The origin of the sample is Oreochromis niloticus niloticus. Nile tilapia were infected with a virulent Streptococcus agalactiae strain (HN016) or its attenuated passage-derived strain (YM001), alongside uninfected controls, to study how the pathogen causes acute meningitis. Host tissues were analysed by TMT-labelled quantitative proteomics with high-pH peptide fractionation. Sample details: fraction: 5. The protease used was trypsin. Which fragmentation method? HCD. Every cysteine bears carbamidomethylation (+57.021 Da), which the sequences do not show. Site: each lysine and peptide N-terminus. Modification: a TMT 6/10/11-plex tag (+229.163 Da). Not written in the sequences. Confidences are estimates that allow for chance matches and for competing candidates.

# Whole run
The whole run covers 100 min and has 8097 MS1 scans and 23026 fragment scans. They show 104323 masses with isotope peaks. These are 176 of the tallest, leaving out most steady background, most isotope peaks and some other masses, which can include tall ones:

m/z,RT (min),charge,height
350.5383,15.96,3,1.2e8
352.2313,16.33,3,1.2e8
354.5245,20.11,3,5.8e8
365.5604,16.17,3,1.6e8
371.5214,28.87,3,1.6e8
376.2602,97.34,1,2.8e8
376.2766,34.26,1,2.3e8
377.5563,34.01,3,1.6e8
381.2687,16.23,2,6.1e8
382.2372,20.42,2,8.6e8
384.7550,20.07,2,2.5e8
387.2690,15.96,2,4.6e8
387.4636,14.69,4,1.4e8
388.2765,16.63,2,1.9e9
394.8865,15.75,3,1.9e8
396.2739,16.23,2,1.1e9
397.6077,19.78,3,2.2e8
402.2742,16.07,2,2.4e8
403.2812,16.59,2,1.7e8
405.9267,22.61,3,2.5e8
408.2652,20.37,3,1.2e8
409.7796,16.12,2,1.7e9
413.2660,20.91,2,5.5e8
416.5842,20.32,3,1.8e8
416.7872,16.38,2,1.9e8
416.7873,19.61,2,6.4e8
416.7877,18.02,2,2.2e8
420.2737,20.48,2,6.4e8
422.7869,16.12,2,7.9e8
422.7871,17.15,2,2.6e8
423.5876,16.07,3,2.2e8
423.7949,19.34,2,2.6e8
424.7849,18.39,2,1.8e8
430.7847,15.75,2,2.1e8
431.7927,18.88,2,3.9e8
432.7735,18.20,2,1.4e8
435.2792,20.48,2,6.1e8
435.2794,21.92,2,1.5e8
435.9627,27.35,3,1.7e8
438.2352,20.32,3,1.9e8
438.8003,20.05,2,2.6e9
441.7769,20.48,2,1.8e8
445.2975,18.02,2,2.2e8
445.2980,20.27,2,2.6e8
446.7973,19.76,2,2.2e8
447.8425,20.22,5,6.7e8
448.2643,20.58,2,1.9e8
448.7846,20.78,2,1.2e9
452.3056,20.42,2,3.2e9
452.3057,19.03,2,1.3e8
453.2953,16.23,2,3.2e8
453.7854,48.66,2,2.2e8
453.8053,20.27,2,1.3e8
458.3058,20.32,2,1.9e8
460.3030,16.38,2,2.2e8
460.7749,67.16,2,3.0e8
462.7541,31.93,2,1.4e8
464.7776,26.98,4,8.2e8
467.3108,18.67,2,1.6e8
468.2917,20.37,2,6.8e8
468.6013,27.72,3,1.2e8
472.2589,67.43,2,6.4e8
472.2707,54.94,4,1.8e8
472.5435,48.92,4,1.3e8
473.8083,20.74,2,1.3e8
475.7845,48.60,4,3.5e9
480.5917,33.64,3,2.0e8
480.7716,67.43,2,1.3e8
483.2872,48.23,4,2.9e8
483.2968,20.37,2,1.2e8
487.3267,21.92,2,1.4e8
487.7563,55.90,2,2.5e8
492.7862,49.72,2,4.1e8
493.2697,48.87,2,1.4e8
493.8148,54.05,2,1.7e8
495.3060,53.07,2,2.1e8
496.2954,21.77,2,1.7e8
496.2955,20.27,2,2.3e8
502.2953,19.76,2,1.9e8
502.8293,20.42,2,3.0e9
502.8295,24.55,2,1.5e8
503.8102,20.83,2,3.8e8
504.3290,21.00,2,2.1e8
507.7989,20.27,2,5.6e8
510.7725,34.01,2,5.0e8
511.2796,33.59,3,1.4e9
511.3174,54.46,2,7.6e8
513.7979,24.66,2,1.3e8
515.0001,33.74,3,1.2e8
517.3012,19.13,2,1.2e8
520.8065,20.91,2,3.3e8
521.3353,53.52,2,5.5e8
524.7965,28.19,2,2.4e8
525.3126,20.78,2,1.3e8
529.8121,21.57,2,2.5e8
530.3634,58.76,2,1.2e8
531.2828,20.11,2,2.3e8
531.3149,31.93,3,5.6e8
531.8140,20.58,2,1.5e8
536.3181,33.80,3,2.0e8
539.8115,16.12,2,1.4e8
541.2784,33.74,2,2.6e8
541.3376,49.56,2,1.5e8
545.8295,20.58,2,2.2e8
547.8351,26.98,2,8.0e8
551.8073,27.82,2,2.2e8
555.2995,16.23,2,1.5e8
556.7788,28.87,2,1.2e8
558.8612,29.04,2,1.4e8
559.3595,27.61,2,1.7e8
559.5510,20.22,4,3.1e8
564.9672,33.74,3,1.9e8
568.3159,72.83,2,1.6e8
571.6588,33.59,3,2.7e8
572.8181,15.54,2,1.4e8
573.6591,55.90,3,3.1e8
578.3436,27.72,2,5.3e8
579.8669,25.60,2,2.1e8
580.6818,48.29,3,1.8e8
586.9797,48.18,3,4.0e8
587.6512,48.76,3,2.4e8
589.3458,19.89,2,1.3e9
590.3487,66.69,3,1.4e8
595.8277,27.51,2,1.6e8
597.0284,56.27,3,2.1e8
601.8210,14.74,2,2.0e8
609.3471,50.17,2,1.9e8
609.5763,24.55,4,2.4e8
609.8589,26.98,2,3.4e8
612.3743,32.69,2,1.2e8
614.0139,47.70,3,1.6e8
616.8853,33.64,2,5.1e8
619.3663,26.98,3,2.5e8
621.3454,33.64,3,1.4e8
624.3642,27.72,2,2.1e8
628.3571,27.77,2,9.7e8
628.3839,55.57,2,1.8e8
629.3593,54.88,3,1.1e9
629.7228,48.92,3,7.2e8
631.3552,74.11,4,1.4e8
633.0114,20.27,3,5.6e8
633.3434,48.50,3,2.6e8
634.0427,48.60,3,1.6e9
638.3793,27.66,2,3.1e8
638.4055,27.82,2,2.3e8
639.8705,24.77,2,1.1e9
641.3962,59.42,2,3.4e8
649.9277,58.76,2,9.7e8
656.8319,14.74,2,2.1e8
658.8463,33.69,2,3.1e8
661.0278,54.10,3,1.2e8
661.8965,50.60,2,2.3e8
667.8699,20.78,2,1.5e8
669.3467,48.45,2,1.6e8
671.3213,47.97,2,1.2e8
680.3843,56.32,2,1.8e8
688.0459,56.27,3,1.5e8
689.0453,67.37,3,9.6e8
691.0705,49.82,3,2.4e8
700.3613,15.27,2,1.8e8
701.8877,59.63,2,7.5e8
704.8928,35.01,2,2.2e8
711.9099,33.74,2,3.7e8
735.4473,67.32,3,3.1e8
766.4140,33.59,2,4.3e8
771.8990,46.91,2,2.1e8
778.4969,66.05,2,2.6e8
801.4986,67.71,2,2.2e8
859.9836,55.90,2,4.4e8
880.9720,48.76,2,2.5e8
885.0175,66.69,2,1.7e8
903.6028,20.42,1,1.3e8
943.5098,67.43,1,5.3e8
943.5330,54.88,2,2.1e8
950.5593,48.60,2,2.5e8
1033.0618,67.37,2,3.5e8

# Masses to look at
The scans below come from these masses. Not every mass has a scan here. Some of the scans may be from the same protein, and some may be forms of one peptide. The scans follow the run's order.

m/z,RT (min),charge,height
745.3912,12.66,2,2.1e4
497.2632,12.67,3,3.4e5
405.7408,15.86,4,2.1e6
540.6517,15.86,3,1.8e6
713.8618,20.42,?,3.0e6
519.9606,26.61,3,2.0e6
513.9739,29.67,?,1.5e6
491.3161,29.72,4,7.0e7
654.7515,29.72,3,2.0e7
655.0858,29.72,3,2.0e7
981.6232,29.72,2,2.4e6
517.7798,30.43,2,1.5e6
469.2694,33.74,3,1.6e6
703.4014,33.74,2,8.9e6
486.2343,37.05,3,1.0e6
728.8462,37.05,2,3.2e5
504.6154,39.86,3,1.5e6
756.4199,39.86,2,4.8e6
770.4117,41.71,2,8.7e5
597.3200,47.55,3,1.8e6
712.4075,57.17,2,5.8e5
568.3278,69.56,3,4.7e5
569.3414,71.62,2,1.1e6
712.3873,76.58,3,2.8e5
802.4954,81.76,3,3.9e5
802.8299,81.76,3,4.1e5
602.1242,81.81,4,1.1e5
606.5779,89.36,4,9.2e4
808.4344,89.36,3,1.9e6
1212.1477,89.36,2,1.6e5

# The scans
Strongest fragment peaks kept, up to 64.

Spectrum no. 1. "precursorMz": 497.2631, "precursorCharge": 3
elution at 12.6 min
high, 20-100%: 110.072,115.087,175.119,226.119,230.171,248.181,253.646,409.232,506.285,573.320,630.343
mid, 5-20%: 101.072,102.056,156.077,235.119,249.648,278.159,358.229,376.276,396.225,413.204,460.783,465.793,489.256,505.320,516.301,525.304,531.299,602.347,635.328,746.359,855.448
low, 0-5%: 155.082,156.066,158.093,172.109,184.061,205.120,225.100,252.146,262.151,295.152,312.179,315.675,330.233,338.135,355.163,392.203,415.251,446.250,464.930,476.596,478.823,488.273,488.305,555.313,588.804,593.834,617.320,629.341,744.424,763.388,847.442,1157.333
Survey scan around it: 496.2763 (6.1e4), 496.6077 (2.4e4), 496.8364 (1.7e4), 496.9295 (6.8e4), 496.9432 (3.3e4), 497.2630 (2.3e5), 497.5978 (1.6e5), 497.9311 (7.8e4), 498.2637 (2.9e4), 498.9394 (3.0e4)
Peptide: QGTGGPQEPPHR
How sure: 99%
Fragment ions:
- 101.072: imm(Q)
- 102.056: imm(E)
- 110.072: imm(H)
- 155.082: GP internal
- 158.093: y1-NH3
- 175.119: y1
- 205.120: y3^2
- 226.119: PQ internal
- 230.171: cleaved tag
- 235.119: PH internal
- 253.646: y4^2
- 295.152: y2-NH3
- 312.179: y2
- 330.233: a1
- 355.163: PQE internal
- 358.229: b1
- 392.203: y3-NH3
- 409.232: y3
- 415.251: b2
- 488.273: y4-H2O
- 488.305: a3
- 489.256: y4-NH3
- 506.285: y4
- 516.301: b3
- 555.313: b4-H2O
- 573.320: b4
- 602.347: a5
- 617.320: y5-H2O
- 630.343: b5
- 635.328: y5
- 746.359: y6-NH3
- 763.388: y6
- 855.448: b7

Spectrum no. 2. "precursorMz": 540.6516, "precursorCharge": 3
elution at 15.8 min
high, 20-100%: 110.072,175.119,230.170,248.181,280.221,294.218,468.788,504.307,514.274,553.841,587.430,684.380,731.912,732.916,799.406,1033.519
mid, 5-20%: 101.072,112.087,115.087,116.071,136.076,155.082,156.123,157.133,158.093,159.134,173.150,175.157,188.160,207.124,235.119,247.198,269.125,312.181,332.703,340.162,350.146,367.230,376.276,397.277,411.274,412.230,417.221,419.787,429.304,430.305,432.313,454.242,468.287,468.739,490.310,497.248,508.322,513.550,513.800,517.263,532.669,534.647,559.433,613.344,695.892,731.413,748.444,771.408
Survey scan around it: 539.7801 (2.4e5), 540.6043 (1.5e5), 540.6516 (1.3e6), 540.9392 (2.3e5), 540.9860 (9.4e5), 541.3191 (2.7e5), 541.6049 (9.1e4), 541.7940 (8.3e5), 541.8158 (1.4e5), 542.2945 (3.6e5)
Peptide: KPHDAVPGGGAR
How sure: 99%
Fragment ions:
- 110.072: imm(H)
- 112.087: imm(R-NH3)
- 155.082: PG internal
- 158.093: y1-NH3
- 175.119: y1
- 207.124: PH-CO internal
- 230.170: cleaved tag
- 235.119: PH internal
- 269.125: PGGG internal
- 294.218: b1^2
- 340.162: PGGGA internal
- 350.146: PHD internal
- 411.274: b3^2
- 417.221: y5
- 468.739: y10^2
- 468.788: b4^2
- 497.248: y6-NH3
- 504.307: b5^2
- 514.274: y6
- 517.263: y11^2
- 534.647: prec-H2O^3
- 553.841: b6^2
- 559.433: a1
- 587.430: b1
- 613.344: y7
- 684.380: y8
- 799.406: y9
- 1033.519: y11

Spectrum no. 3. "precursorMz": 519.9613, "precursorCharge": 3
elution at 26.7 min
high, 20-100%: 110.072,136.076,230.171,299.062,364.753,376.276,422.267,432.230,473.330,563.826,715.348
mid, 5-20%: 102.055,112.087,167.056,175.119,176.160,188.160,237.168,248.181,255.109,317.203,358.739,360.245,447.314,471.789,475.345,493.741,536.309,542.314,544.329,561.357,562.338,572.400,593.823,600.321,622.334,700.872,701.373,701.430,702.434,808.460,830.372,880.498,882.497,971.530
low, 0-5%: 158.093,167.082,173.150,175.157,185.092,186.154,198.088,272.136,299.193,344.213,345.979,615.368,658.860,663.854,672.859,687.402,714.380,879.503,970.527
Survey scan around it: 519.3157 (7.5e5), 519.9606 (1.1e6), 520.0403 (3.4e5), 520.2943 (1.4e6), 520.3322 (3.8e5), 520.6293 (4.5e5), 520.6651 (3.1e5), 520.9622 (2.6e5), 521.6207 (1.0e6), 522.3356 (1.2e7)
Peptide: SDPADDRVPK
How sure: 99%
Fragment ions:
- 112.087: imm(R-NH3)
- 230.171: cleaved tag
- 237.168: y2^2
- 272.136: DR internal
- 317.203: b1
- 364.753: y4^2
- 376.276: y1
- 422.267: y5^2
- 432.230: b2
- 473.330: y2
- 493.741: b7^2
- 563.826: y8^2
- 572.400: y3
- 600.321: b4
- 715.348: b5
- 830.372: b6

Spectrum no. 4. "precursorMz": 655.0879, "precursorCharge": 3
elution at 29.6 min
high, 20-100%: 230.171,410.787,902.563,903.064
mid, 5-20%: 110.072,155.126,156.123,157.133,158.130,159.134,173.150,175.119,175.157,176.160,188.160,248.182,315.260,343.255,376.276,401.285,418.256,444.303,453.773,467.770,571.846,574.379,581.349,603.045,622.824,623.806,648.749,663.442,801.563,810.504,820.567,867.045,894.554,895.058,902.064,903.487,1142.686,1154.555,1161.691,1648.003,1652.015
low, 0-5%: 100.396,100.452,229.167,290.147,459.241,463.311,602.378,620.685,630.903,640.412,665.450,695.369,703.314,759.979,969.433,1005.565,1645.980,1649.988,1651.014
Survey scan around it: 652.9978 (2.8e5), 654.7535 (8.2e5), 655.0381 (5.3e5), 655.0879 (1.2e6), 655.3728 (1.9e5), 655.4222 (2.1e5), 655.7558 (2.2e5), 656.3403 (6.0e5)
Peptide: LTKPEDSKK as its M+1 isotope
How sure: 98%
Fragment ions:
- 230.171: cleaved tag
- 315.260: a1
- 343.255: b1
- 376.276: y1
- 401.285: b3^2
- 410.787: y3^2
- 444.303: b2
- 571.846: b6^2
- 581.349: y6^2
- 648.749: prec-H2O^3
- 759.979: y7^2
- 801.563: b3
- 810.504: y8^2
- 820.567: y3
- 1142.686: b6
- 1161.691: y6

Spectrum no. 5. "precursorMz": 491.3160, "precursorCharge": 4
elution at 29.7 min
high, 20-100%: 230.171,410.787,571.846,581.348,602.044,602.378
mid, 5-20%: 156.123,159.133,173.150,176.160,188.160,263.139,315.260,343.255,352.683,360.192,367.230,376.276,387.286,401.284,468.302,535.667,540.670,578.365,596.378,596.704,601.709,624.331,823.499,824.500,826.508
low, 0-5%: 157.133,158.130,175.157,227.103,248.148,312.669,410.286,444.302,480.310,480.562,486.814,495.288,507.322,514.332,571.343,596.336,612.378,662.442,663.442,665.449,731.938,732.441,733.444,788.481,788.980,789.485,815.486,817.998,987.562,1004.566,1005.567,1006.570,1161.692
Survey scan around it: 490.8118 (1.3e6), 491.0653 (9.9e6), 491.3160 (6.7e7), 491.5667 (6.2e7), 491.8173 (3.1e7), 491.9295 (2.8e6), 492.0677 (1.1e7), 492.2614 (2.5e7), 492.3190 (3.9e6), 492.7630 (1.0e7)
Peptide: LTKPEDSKK
How sure: 99%
Fragment ions:
- 230.171: cleaved tag
- 315.260: a1
- 343.255: b1
- 376.276: y1
- 401.284: b3^2
- 410.787: y3^2
- 444.302: b2
- 468.302: y4^2
- 486.814: prec-H2O^4
- 514.332: b5^2
- 540.670: y8^3
- 571.846: b6^2
- 581.348: y6^2
- 1161.692: y6

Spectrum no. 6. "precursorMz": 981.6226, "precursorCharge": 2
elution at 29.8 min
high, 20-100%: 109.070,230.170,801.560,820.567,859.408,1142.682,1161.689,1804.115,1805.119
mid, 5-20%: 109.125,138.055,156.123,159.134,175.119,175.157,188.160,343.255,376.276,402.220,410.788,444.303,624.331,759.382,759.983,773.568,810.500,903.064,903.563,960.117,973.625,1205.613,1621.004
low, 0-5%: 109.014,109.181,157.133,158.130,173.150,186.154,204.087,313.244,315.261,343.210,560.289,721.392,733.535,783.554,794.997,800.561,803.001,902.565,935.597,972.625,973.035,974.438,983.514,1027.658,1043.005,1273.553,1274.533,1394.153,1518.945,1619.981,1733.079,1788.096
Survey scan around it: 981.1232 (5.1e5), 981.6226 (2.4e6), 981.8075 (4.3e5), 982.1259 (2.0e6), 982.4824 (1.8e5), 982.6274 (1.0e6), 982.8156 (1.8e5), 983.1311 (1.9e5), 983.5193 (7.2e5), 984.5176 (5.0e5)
The same neutral mass as scan 5, at another charge and at about the same time. The peaks in common include scan 5's b1, b2, y1 and y6.
Peptide: LTKPEDSKK
How sure: 99%
Fragment ions:
- 230.170: cleaved tag
- 315.261: a1
- 343.255: b1
- 376.276: y1
- 444.303: b2
- 733.535: y2
- 759.983: y7^2
- 773.568: a3
- 783.554: b3-H2O
- 801.560: b3
- 810.500: y8^2
- 820.567: y3
- 935.597: y4
- 972.625: prec-H2O^2
- 1027.658: b5
- 1142.682: b6
- 1161.689: y6
- 1518.945: y7
- 1619.981: y8

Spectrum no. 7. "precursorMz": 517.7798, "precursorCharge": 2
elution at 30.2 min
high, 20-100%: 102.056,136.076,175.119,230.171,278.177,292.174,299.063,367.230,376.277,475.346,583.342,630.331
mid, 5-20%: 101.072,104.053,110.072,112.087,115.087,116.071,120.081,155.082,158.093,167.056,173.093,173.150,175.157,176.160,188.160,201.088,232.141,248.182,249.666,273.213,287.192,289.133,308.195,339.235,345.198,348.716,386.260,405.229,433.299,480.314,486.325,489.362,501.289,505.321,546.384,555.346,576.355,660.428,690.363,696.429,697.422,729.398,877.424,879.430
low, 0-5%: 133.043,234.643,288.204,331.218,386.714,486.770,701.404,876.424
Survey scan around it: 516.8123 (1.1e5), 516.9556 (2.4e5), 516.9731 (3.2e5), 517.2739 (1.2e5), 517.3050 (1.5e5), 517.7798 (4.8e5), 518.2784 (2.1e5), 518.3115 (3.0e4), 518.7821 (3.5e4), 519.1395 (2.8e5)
Peptide: DGVEVMR
How sure: 95%
Fragment ions:
- 102.056: imm(E)
- 104.053: imm(M)
- 112.087: imm(R-NH3)
- 158.093: y1-NH3
- 175.119: y1
- 230.171: cleaved tag
- 289.133: y2-NH3
- 345.198: b1
- 405.229: y3
- 501.289: b3
- 630.331: b4
- 690.363: y6
- 701.404: a5
- 729.398: b5

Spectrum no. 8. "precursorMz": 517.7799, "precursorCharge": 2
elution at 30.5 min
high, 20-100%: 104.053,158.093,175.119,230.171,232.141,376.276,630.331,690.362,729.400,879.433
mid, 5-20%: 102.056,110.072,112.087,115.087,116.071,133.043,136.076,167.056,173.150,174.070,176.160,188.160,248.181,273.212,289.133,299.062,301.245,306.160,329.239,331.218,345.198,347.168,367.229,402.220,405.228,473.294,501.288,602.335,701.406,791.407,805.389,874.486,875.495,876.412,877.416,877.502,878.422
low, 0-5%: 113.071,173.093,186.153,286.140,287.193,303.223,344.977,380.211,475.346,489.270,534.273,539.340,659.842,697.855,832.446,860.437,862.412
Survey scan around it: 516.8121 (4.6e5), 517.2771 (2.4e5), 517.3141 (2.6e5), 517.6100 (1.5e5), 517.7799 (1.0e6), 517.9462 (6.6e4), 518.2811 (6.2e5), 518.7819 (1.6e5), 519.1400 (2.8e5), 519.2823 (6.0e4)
Same precursor as scan 7 and at about the same time. Shared peaks include that scan's b1, b3, b4, b5, y1, y3 and y6.
Peptide: DGVEVMR
How sure: 99%
Fragment ions:
- 102.056: imm(E)
- 104.053: imm(M)
- 112.087: imm(R-NH3)
- 158.093: y1-NH3
- 175.119: y1
- 230.171: cleaved tag
- 286.140: GVE internal
- 289.133: y2-NH3
- 306.160: y2
- 345.198: b1
- 402.220: b2
- 405.228: y3
- 473.294: a3
- 501.288: b3
- 534.273: y4
- 602.335: a4
- 630.331: b4
- 690.362: y6
- 701.406: a5
- 729.400: b5
- 832.446: a6
- 860.437: b6

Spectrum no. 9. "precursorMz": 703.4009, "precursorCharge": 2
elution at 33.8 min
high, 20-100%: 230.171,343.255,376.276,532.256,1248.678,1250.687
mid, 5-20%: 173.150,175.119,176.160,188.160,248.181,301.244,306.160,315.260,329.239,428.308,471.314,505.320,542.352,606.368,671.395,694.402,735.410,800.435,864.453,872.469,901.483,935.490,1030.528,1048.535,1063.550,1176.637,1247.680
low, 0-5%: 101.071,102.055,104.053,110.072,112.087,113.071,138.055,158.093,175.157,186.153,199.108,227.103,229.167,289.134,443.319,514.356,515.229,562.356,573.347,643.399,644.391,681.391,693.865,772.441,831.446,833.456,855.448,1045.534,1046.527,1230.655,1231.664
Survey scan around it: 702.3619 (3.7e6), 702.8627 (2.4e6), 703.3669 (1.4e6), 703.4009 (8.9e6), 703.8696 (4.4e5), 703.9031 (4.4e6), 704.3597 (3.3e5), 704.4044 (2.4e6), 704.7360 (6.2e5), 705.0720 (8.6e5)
Peptide: LQAEETEK
How sure: 99%
Fragment ions:
- 101.071: imm(Q)
- 102.055: imm(E)
- 230.171: cleaved tag
- 315.260: a1
- 343.255: b1
- 376.276: y1
- 443.319: a2
- 471.314: b2
- 505.320: y2
- 514.356: a3
- 542.352: b3
- 606.368: y3
- 643.399: a4
- 671.395: b4
- 694.402: prec-H2O^2
- 735.410: y4
- 772.441: a5
- 800.435: b5
- 864.453: y5
- 901.483: b6
- 935.490: y6
- 1030.528: b7
- 1045.534: y7-H2O
- 1046.527: y7-NH3
- 1063.550: y7

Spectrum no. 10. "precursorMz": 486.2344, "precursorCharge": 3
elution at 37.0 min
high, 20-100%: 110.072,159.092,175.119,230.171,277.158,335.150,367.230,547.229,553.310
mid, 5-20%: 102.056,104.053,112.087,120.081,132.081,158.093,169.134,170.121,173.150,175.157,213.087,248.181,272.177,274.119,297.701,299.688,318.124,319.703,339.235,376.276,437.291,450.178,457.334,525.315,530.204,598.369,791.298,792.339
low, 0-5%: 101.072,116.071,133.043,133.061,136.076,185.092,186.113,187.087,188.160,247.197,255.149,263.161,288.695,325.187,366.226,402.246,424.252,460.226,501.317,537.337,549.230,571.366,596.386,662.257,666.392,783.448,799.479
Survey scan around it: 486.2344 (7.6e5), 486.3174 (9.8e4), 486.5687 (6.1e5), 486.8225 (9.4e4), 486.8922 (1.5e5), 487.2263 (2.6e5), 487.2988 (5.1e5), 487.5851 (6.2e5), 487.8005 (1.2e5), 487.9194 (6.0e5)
Peptide: HWIEDPDCR
How sure: 99%
Fragment ions:
- 102.056: imm(E)
- 110.072: imm(H)
- 112.087: imm(R-NH3)
- 133.043: imm(C(cam))
- 158.093: y1-NH3
- 159.092: imm(W)
- 175.119: y1
- 185.092: DP-CO internal
- 213.087: DP internal
- 230.171: cleaved tag
- 274.119: y4^2
- 277.158: b2^2
- 318.124: y2-NH3
- 335.150: y2
- 339.235: a1
- 367.230: b1
- 450.178: y3
- 525.315: a2
- 530.204: y4-NH3
- 547.229: y4
- 553.310: b2
- 662.257: y5
- 666.392: b3
- 791.298: y6

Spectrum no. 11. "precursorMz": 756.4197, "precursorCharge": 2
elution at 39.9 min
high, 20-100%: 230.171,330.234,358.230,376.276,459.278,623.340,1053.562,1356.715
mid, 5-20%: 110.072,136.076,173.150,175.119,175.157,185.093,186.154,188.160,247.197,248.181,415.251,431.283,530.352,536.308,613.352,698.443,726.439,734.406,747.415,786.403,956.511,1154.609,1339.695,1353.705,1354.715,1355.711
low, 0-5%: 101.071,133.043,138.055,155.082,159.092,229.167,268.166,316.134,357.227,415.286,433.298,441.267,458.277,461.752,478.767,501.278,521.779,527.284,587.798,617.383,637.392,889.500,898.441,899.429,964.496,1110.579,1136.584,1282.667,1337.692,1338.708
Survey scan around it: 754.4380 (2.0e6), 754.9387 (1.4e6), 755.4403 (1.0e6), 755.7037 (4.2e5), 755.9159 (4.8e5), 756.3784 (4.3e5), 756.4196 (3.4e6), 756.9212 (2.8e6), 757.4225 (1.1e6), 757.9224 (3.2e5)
Peptide: QTPGLYSCK
How sure: 99%
Fragment ions:
- 101.071: imm(Q)
- 133.043: imm(C(cam))
- 136.076: imm(Y)
- 155.082: PG internal
- 230.171: cleaved tag
- 268.166: PGL internal
- 330.234: a1
- 358.230: b1
- 376.276: y1
- 431.283: a2
- 441.267: b2-H2O
- 459.278: b2
- 527.284: y7^2
- 536.308: y2
- 613.352: b4
- 623.340: y3
- 698.443: a5
- 726.439: b5
- 747.415: prec-H2O^2
- 786.403: y4
- 889.500: b6
- 956.511: y6
- 1053.562: y7
- 1154.609: y8

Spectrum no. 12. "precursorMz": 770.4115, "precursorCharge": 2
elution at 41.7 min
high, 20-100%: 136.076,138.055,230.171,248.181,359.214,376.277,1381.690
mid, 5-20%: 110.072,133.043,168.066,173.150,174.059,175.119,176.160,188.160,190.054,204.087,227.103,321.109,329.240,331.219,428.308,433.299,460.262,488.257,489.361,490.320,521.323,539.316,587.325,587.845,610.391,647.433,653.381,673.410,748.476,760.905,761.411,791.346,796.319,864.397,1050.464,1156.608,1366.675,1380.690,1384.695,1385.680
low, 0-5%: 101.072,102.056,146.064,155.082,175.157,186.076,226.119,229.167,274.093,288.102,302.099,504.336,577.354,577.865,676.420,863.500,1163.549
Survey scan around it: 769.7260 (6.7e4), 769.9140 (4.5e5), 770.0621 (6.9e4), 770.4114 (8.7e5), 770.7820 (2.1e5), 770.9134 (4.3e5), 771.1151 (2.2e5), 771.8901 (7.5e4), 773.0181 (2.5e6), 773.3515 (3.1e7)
Peptide: EEGMDTSAIK as its M+1 isotope
How sure: 90%
Not ruled out: EENFDVNSK (10%)
Another sequence also explains some of the peaks.
Fragment ions, assuming the first:
- 102.056: imm(E)
- 230.171: cleaved tag
- 331.219: a1
- 359.214: b1
- 376.277: y1
- 460.262: a2
- 488.257: b2
- 489.361: y2
- 647.433: y4
- 748.476: y5
- 760.905: prec-H2O^2
- 761.411: prec-H2O^2 M+1
- 791.346: b5
- 863.500: y6
- 1050.464: b8
- 1163.549: b9

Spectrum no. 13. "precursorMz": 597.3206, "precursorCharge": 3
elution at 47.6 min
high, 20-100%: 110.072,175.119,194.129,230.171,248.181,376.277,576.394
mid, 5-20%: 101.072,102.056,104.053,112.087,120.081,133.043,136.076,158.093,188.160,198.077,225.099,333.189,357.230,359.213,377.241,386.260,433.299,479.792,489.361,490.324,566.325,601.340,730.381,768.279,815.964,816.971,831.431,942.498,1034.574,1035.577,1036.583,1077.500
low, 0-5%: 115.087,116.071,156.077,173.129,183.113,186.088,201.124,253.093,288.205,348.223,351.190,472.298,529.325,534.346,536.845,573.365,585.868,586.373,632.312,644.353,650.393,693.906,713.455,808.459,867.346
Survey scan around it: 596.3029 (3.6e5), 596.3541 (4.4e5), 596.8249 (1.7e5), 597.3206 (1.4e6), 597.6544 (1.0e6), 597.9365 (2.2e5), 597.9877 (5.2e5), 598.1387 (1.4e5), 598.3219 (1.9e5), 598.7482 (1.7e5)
Peptide: ELEETMDHSIK
How sure: 99%
Fragment ions:
- 102.056: imm(E)
- 104.053: imm(M)
- 110.072: imm(H)
- 230.171: cleaved tag
- 348.223: y4-H2O^2
- 357.230: y4^2
- 359.213: b1
- 376.277: y1
- 472.298: b2
- 489.361: y2
- 576.394: y3
- 601.340: b3
- 713.455: y4
- 730.381: b4
- 831.431: b5
- 942.498: y6-NH3
- 1077.500: b7

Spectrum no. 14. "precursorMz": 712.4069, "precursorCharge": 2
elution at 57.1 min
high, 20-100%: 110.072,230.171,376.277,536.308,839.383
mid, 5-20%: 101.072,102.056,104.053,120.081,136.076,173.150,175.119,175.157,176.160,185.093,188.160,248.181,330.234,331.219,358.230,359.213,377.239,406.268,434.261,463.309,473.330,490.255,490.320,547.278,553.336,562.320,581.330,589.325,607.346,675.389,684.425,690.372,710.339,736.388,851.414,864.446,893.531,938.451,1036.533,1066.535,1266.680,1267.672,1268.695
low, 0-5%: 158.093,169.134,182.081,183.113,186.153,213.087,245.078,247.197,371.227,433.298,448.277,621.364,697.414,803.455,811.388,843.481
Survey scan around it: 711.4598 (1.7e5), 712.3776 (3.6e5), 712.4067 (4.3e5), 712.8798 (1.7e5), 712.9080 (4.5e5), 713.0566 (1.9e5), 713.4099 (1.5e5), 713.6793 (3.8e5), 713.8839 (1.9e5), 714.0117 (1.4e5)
Peptide: EMVTLMNK
How sure: 90%
Fragment ions:
- 102.056: imm(E)
- 104.053: imm(M)
- 230.171: cleaved tag
- 331.219: a1
- 359.213: b1
- 376.277: y1
- 490.255: b2
- 490.320: y2
- 589.325: b3
- 621.364: y3
- 690.372: b4
- 803.455: b5

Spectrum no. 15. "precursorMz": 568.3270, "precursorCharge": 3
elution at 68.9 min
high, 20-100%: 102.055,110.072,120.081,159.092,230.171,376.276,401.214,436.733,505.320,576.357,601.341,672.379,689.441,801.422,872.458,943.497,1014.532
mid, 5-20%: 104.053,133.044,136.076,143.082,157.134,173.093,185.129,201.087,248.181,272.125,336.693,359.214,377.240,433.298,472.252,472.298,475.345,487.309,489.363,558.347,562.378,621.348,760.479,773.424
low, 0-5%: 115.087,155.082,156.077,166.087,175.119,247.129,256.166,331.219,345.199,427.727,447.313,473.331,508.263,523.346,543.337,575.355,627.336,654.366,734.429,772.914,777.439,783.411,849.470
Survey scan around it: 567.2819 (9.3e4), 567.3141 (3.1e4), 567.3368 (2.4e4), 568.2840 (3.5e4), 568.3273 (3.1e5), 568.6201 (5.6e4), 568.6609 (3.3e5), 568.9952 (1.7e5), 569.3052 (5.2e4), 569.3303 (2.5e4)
Peptide: ELEAEAAALAEK
How sure: 99%
Fragment ions:
- 102.055: imm(E)
- 115.087: AA-CO internal
- 143.082: AA internal
- 157.134: AL-CO internal
- 173.093: EA-CO internal
- 185.129: AL internal
- 201.087: EA internal
- 230.171: cleaved tag
- 256.166: AAL internal
- 272.125: AEA internal
- 331.219: a1
- 359.214: b1
- 376.276: y1
- 472.298: b2
- 487.309: y2-H2O
- 505.320: y2
- 558.347: y3-H2O
- 576.357: y3
- 601.341: b3
- 654.366: b4-H2O
- 672.379: b4
- 689.441: y4
- 760.479: y5
- 773.424: a5
- 783.411: b5-H2O
- 801.422: b5
- 872.458: b6
- 943.497: b7
- 1014.532: b8

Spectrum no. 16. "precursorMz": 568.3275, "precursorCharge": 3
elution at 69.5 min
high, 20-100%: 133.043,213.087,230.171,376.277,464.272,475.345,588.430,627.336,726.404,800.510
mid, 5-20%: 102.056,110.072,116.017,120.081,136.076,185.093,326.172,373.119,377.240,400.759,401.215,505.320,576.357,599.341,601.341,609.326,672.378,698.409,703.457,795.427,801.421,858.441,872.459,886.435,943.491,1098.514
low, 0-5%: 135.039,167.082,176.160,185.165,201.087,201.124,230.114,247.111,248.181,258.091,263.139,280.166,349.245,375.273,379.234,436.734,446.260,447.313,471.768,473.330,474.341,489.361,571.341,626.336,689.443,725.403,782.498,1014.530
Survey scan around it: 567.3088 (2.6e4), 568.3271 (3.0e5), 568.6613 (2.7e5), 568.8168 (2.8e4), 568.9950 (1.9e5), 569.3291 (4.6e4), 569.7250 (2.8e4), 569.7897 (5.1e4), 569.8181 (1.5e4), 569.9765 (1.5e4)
Same precursor as scan 15. Shared peaks include scan 15's b5, b6, b7, b8, y1, y2, y3 and y4.
Peptide: ELEAEAAALAEK
How sure: 99%
Fragment ions:
- 102.056: imm(E)
- 230.171: cleaved tag
- 280.166: y3-NH3^2
- 376.277: y1
- 505.320: y2
- 576.357: y3
- 601.341: b3
- 672.378: b4
- 689.443: y4
- 801.421: b5
- 872.459: b6
- 943.491: b7
- 1014.530: b8

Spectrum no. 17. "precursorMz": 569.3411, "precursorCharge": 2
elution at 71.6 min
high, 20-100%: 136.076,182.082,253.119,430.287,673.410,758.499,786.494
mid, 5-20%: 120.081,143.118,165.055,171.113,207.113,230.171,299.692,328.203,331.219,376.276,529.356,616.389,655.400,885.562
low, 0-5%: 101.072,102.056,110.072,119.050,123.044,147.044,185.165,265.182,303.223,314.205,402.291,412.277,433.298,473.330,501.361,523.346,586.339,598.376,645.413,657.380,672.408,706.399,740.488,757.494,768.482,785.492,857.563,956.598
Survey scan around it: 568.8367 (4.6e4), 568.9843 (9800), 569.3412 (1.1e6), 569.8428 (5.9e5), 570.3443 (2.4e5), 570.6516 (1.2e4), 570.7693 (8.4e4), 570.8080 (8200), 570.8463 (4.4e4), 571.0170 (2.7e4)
Peptide: TVVSGLVAY
How sure: 99%
Fragment ions:
- 136.076: imm(Y)
- 143.118: GL-CO internal
- 171.113: GL internal
- 182.082: y1
- 230.171: cleaved tag
- 253.119: y2
- 303.223: a1
- 331.219: b1
- 402.291: a2
- 412.277: b2-H2O
- 430.287: b2
- 501.361: a3
- 529.356: b3
- 598.376: b4-H2O
- 616.389: b4
- 645.413: a5
- 655.400: b5-H2O
- 673.410: b5
- 758.499: a6
- 768.482: b6-H2O
- 786.494: b6
- 857.563: a7
- 885.562: b7
- 956.598: b8

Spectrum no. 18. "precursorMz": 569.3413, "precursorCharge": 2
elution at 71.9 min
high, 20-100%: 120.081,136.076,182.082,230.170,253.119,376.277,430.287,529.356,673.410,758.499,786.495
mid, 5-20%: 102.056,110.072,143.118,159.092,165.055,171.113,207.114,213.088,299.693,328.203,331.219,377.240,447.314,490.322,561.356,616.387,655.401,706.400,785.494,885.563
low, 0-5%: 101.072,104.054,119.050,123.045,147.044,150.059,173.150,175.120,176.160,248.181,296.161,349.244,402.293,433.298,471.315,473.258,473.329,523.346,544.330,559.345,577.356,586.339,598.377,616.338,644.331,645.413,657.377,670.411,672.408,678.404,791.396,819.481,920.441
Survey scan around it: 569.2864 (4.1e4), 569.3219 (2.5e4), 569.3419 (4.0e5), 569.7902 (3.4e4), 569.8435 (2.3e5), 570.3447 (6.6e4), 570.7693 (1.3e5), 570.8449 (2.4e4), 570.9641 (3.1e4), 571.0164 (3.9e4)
Same precursor as scan 17 and at about the same time. Recurring here: scan 17's b2, b3, b4, b5, b6, b7, y1 and y2.
Peptide: TVVSGLVAY
How sure: 99%
Fragment ions:
- 136.076: imm(Y)
- 143.118: GL-CO internal
- 171.113: GL internal
- 182.082: y1
- 230.170: cleaved tag
- 253.119: y2
- 331.219: b1
- 402.293: a2
- 430.287: b2
- 529.356: b3
- 598.377: b4-H2O
- 616.387: b4
- 645.413: a5
- 655.401: b5-H2O
- 673.410: b5
- 758.499: a6
- 786.495: b6
- 885.563: b7

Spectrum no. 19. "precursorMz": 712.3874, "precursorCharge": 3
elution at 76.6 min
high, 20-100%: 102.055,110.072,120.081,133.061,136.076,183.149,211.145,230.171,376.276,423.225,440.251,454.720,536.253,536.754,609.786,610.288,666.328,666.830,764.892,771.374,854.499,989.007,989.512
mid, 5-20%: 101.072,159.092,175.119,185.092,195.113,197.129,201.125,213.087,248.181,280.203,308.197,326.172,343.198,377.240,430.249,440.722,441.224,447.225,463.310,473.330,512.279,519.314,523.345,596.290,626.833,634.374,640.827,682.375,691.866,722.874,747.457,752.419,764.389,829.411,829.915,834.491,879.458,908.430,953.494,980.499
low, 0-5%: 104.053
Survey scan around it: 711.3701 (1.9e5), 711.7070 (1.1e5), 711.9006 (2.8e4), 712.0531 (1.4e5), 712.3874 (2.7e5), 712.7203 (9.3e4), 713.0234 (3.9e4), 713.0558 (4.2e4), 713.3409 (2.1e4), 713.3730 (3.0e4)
Peptide: FFLDRDQEPSFFK as its M+1 isotope
How sure: 70%
Not ruled out: anything else (30%)
Fragment ions:
- 101.072: imm(Q)
- 102.055: imm(E)
- 120.081: imm(F)
- 230.171: cleaved tag
- 376.276: y1
- 377.240: b1
- 512.279: b6^2
- 523.345: y2
- 640.827: b8^2
- 691.866: y9^2
- 752.419: b4
- 854.499: y5
- 879.458: y12^2

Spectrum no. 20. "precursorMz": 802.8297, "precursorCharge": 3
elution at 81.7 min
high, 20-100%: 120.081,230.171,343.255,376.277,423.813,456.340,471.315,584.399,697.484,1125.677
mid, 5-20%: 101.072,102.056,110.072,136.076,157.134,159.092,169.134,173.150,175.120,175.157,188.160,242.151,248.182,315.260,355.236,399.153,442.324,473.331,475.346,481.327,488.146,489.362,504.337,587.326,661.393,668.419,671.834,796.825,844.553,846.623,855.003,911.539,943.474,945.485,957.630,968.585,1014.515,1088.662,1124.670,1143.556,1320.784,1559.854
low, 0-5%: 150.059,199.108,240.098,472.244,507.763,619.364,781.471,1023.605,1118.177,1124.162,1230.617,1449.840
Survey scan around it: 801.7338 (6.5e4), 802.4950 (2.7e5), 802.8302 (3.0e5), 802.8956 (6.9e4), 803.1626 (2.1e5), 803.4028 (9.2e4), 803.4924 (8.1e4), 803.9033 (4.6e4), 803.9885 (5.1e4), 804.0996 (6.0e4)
Peptide: LQLIFLQTEEDKIK as its M+1 isotope
How sure: 99%
Fragment ions:
- 101.072: imm(Q)
- 102.056: imm(E)
- 120.081: imm(F)
- 230.171: cleaved tag
- 242.151: QL internal
- 315.260: a1
- 343.255: b1
- 355.236: QLI internal
- 376.277: y1
- 423.813: y3^2
- 471.315: b2
- 472.244: LQTE internal
- 481.327: y4^2
- 489.362: y2
- 584.399: b3
- 697.484: b4
- 781.471: y9^2
- 796.825: prec-NH3^3
- 844.553: b5
- 846.623: y3
- 855.003: y10^2
- 911.539: y11^2
- 957.630: b6
- 1023.605: y13-NH3^2
- 1320.784: y7
- 1559.854: b11

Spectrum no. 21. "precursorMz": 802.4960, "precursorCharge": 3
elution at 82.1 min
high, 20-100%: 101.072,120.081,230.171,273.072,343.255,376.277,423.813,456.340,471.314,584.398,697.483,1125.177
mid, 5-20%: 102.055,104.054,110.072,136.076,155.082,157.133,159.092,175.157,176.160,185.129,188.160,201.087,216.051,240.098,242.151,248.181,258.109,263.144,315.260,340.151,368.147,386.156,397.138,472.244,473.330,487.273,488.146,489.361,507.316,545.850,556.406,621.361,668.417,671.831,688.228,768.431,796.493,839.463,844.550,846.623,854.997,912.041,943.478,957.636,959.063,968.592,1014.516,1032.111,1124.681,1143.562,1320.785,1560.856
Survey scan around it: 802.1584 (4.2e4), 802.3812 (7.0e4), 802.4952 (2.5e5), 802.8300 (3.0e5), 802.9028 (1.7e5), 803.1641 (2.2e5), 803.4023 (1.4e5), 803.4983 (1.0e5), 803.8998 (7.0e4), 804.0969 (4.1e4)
Peptide: LQLIFLQTEEDKIK
How sure: 99%
Fragment ions:
- 101.072: imm(Q)
- 102.055: imm(E)
- 120.081: imm(F)
- 230.171: cleaved tag
- 315.260: a1
- 343.255: b1
- 376.277: y1
- 423.813: y3^2
- 471.314: b2
- 472.244: LQTE internal
- 489.361: y2
- 545.850: y5^2
- 556.406: a3
- 584.398: b3
- 697.483: b4
- 796.493: prec-H2O^3
- 844.550: b5
- 846.623: y3
- 854.997: y10^2
- 957.636: b6
- 959.063: b12^2
- 1032.111: y13^2
- 1320.785: y7

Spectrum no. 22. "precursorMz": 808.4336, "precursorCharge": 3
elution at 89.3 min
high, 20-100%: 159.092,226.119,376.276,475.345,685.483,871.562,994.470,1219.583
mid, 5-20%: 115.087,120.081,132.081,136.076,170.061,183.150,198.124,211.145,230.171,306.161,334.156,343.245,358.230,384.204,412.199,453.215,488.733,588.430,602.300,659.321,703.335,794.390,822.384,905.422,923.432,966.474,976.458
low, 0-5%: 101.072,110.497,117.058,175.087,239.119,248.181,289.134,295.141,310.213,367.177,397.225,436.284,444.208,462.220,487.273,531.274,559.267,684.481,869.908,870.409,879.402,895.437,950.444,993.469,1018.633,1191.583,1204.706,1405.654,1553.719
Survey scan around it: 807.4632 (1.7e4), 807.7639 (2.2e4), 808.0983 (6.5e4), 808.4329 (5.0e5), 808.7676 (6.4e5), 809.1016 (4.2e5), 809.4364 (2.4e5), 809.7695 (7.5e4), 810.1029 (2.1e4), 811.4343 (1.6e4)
Peptide: QEDGYTAPQWFWPLVK
How sure: 99%
Fragment ions:
- 101.072: imm(Q)
- 120.081: imm(F)
- 136.076: imm(Y)
- 159.092: imm(W)
- 183.150: PL-CO internal
- 198.124: PQ-CO internal
- 211.145: PL internal
- 226.119: PQ internal
- 230.171: cleaved tag
- 306.161: WF-CO internal
- 310.213: PLV internal
- 334.156: WF internal
- 343.245: y4^2
- 358.230: b1
- 376.276: y1
- 397.225: WPL internal
- 412.199: PQW internal
- 436.284: y5^2
- 475.345: y2
- 487.273: b2
- 559.267: PQWF internal
- 588.430: y3
- 602.300: b3
- 659.321: b4
- 685.483: y4
- 794.390: a5
- 822.384: b5
- 871.562: y5
- 895.437: a6
- 905.422: b6-H2O
- 923.432: b6
- 966.474: a7
- 976.458: b7-H2O
- 994.470: b7
- 1018.633: y6
- 1191.583: a9
- 1204.706: y7
- 1219.583: b9
- 1405.654: b10

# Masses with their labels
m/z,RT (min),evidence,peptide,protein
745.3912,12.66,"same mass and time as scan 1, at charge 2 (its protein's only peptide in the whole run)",QGTGGPQEPPHR,POP1 (rests on one peptide)
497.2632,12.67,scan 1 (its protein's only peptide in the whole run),QGTGGPQEPPHR,POP1 (rests on one peptide)
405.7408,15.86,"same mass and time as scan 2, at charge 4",KPHDAVPGGGAR,CLPTM1L
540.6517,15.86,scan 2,KPHDAVPGGGAR,CLPTM1L
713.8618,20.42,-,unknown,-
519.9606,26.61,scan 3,SDPADDRVPK,Dynamin N-terminal domain-containing protein (I3KDY7)
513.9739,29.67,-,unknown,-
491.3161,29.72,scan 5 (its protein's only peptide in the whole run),LTKPEDSKK,H1.0 linker histone (A0A669BKT5) (rests on one peptide)
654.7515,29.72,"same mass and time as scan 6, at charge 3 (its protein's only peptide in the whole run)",LTKPEDSKK,H1.0 linker histone (A0A669BKT5) (rests on one peptide)
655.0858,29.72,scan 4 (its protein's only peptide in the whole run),LTKPEDSKK as its M+1 isotope,H1.0 linker histone (A0A669BKT5) (rests on one peptide)
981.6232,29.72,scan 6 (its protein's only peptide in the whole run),LTKPEDSKK,H1.0 linker histone (A0A669BKT5) (rests on one peptide)
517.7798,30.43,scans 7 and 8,DGVEVMR,Ig-like domain-containing protein (I3J6W7)
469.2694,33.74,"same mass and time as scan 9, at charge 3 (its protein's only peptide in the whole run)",LQAEETEK,SEL1L (rests on one peptide)
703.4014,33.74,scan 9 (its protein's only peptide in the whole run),LQAEETEK,SEL1L (rests on one peptide)
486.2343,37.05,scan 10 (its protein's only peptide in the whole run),HWIEDPDCR,EIF3B (rests on one peptide)
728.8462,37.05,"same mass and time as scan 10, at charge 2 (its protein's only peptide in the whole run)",HWIEDPDCR,EIF3B (rests on one peptide)
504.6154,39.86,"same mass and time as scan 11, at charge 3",QTPGLYSCK,Ig-like domain-containing protein (I3J6W7)
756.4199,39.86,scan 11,QTPGLYSCK,Ig-like domain-containing protein (I3J6W7)
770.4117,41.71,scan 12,EEGMDTSAIK as its M+1 isotope,-
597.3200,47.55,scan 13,ELEETMDHSIK,Dynamin N-terminal domain-containing protein (I3KDY7)
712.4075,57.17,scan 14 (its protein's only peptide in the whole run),EMVTLMNK,phka1a (rests on one peptide)
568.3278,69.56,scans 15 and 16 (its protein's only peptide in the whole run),ELEAEAAALAEK,UBXN6 (rests on one peptide)
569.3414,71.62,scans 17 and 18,TVVSGLVAY,YARS1
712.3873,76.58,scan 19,FFLDRDQEPSFFK as its M+1 isotope (uncertain),"Dynamin N-terminal domain-containing protein (I3KDY7), if the peptide is right"
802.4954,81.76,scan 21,LQLIFLQTEEDKIK,Dynamin N-terminal domain-containing protein (I3KDY7)
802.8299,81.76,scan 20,LQLIFLQTEEDKIK as its M+1 isotope,Dynamin N-terminal domain-containing protein (I3KDY7)
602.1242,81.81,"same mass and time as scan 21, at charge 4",LQLIFLQTEEDKIK,Dynamin N-terminal domain-containing protein (I3KDY7)
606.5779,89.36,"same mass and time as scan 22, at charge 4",QEDGYTAPQWFWPLVK,Dynamin N-terminal domain-containing protein (I3KDY7)
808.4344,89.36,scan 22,QEDGYTAPQWFWPLVK,Dynamin N-terminal domain-containing protein (I3KDY7)
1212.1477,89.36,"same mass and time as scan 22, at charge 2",QEDGYTAPQWFWPLVK,Dynamin N-terminal domain-containing protein (I3KDY7)

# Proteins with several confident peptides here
- Scans 3, 13, 20, 21 and 22: 4 peptides of Dynamin N-terminal domain-containing protein (LOC102082057, I3KDY7). These scans cover residues 319-334, 420-429, 655-668 and 749-759 of its 799 residues. Scan 19 may belong here too.
- Scans 7, 8 and 11: 2 peptides of Ig-like domain-containing protein (I3J6W7). These scans cover residues 170-176 and 284-292 of its 338 residues.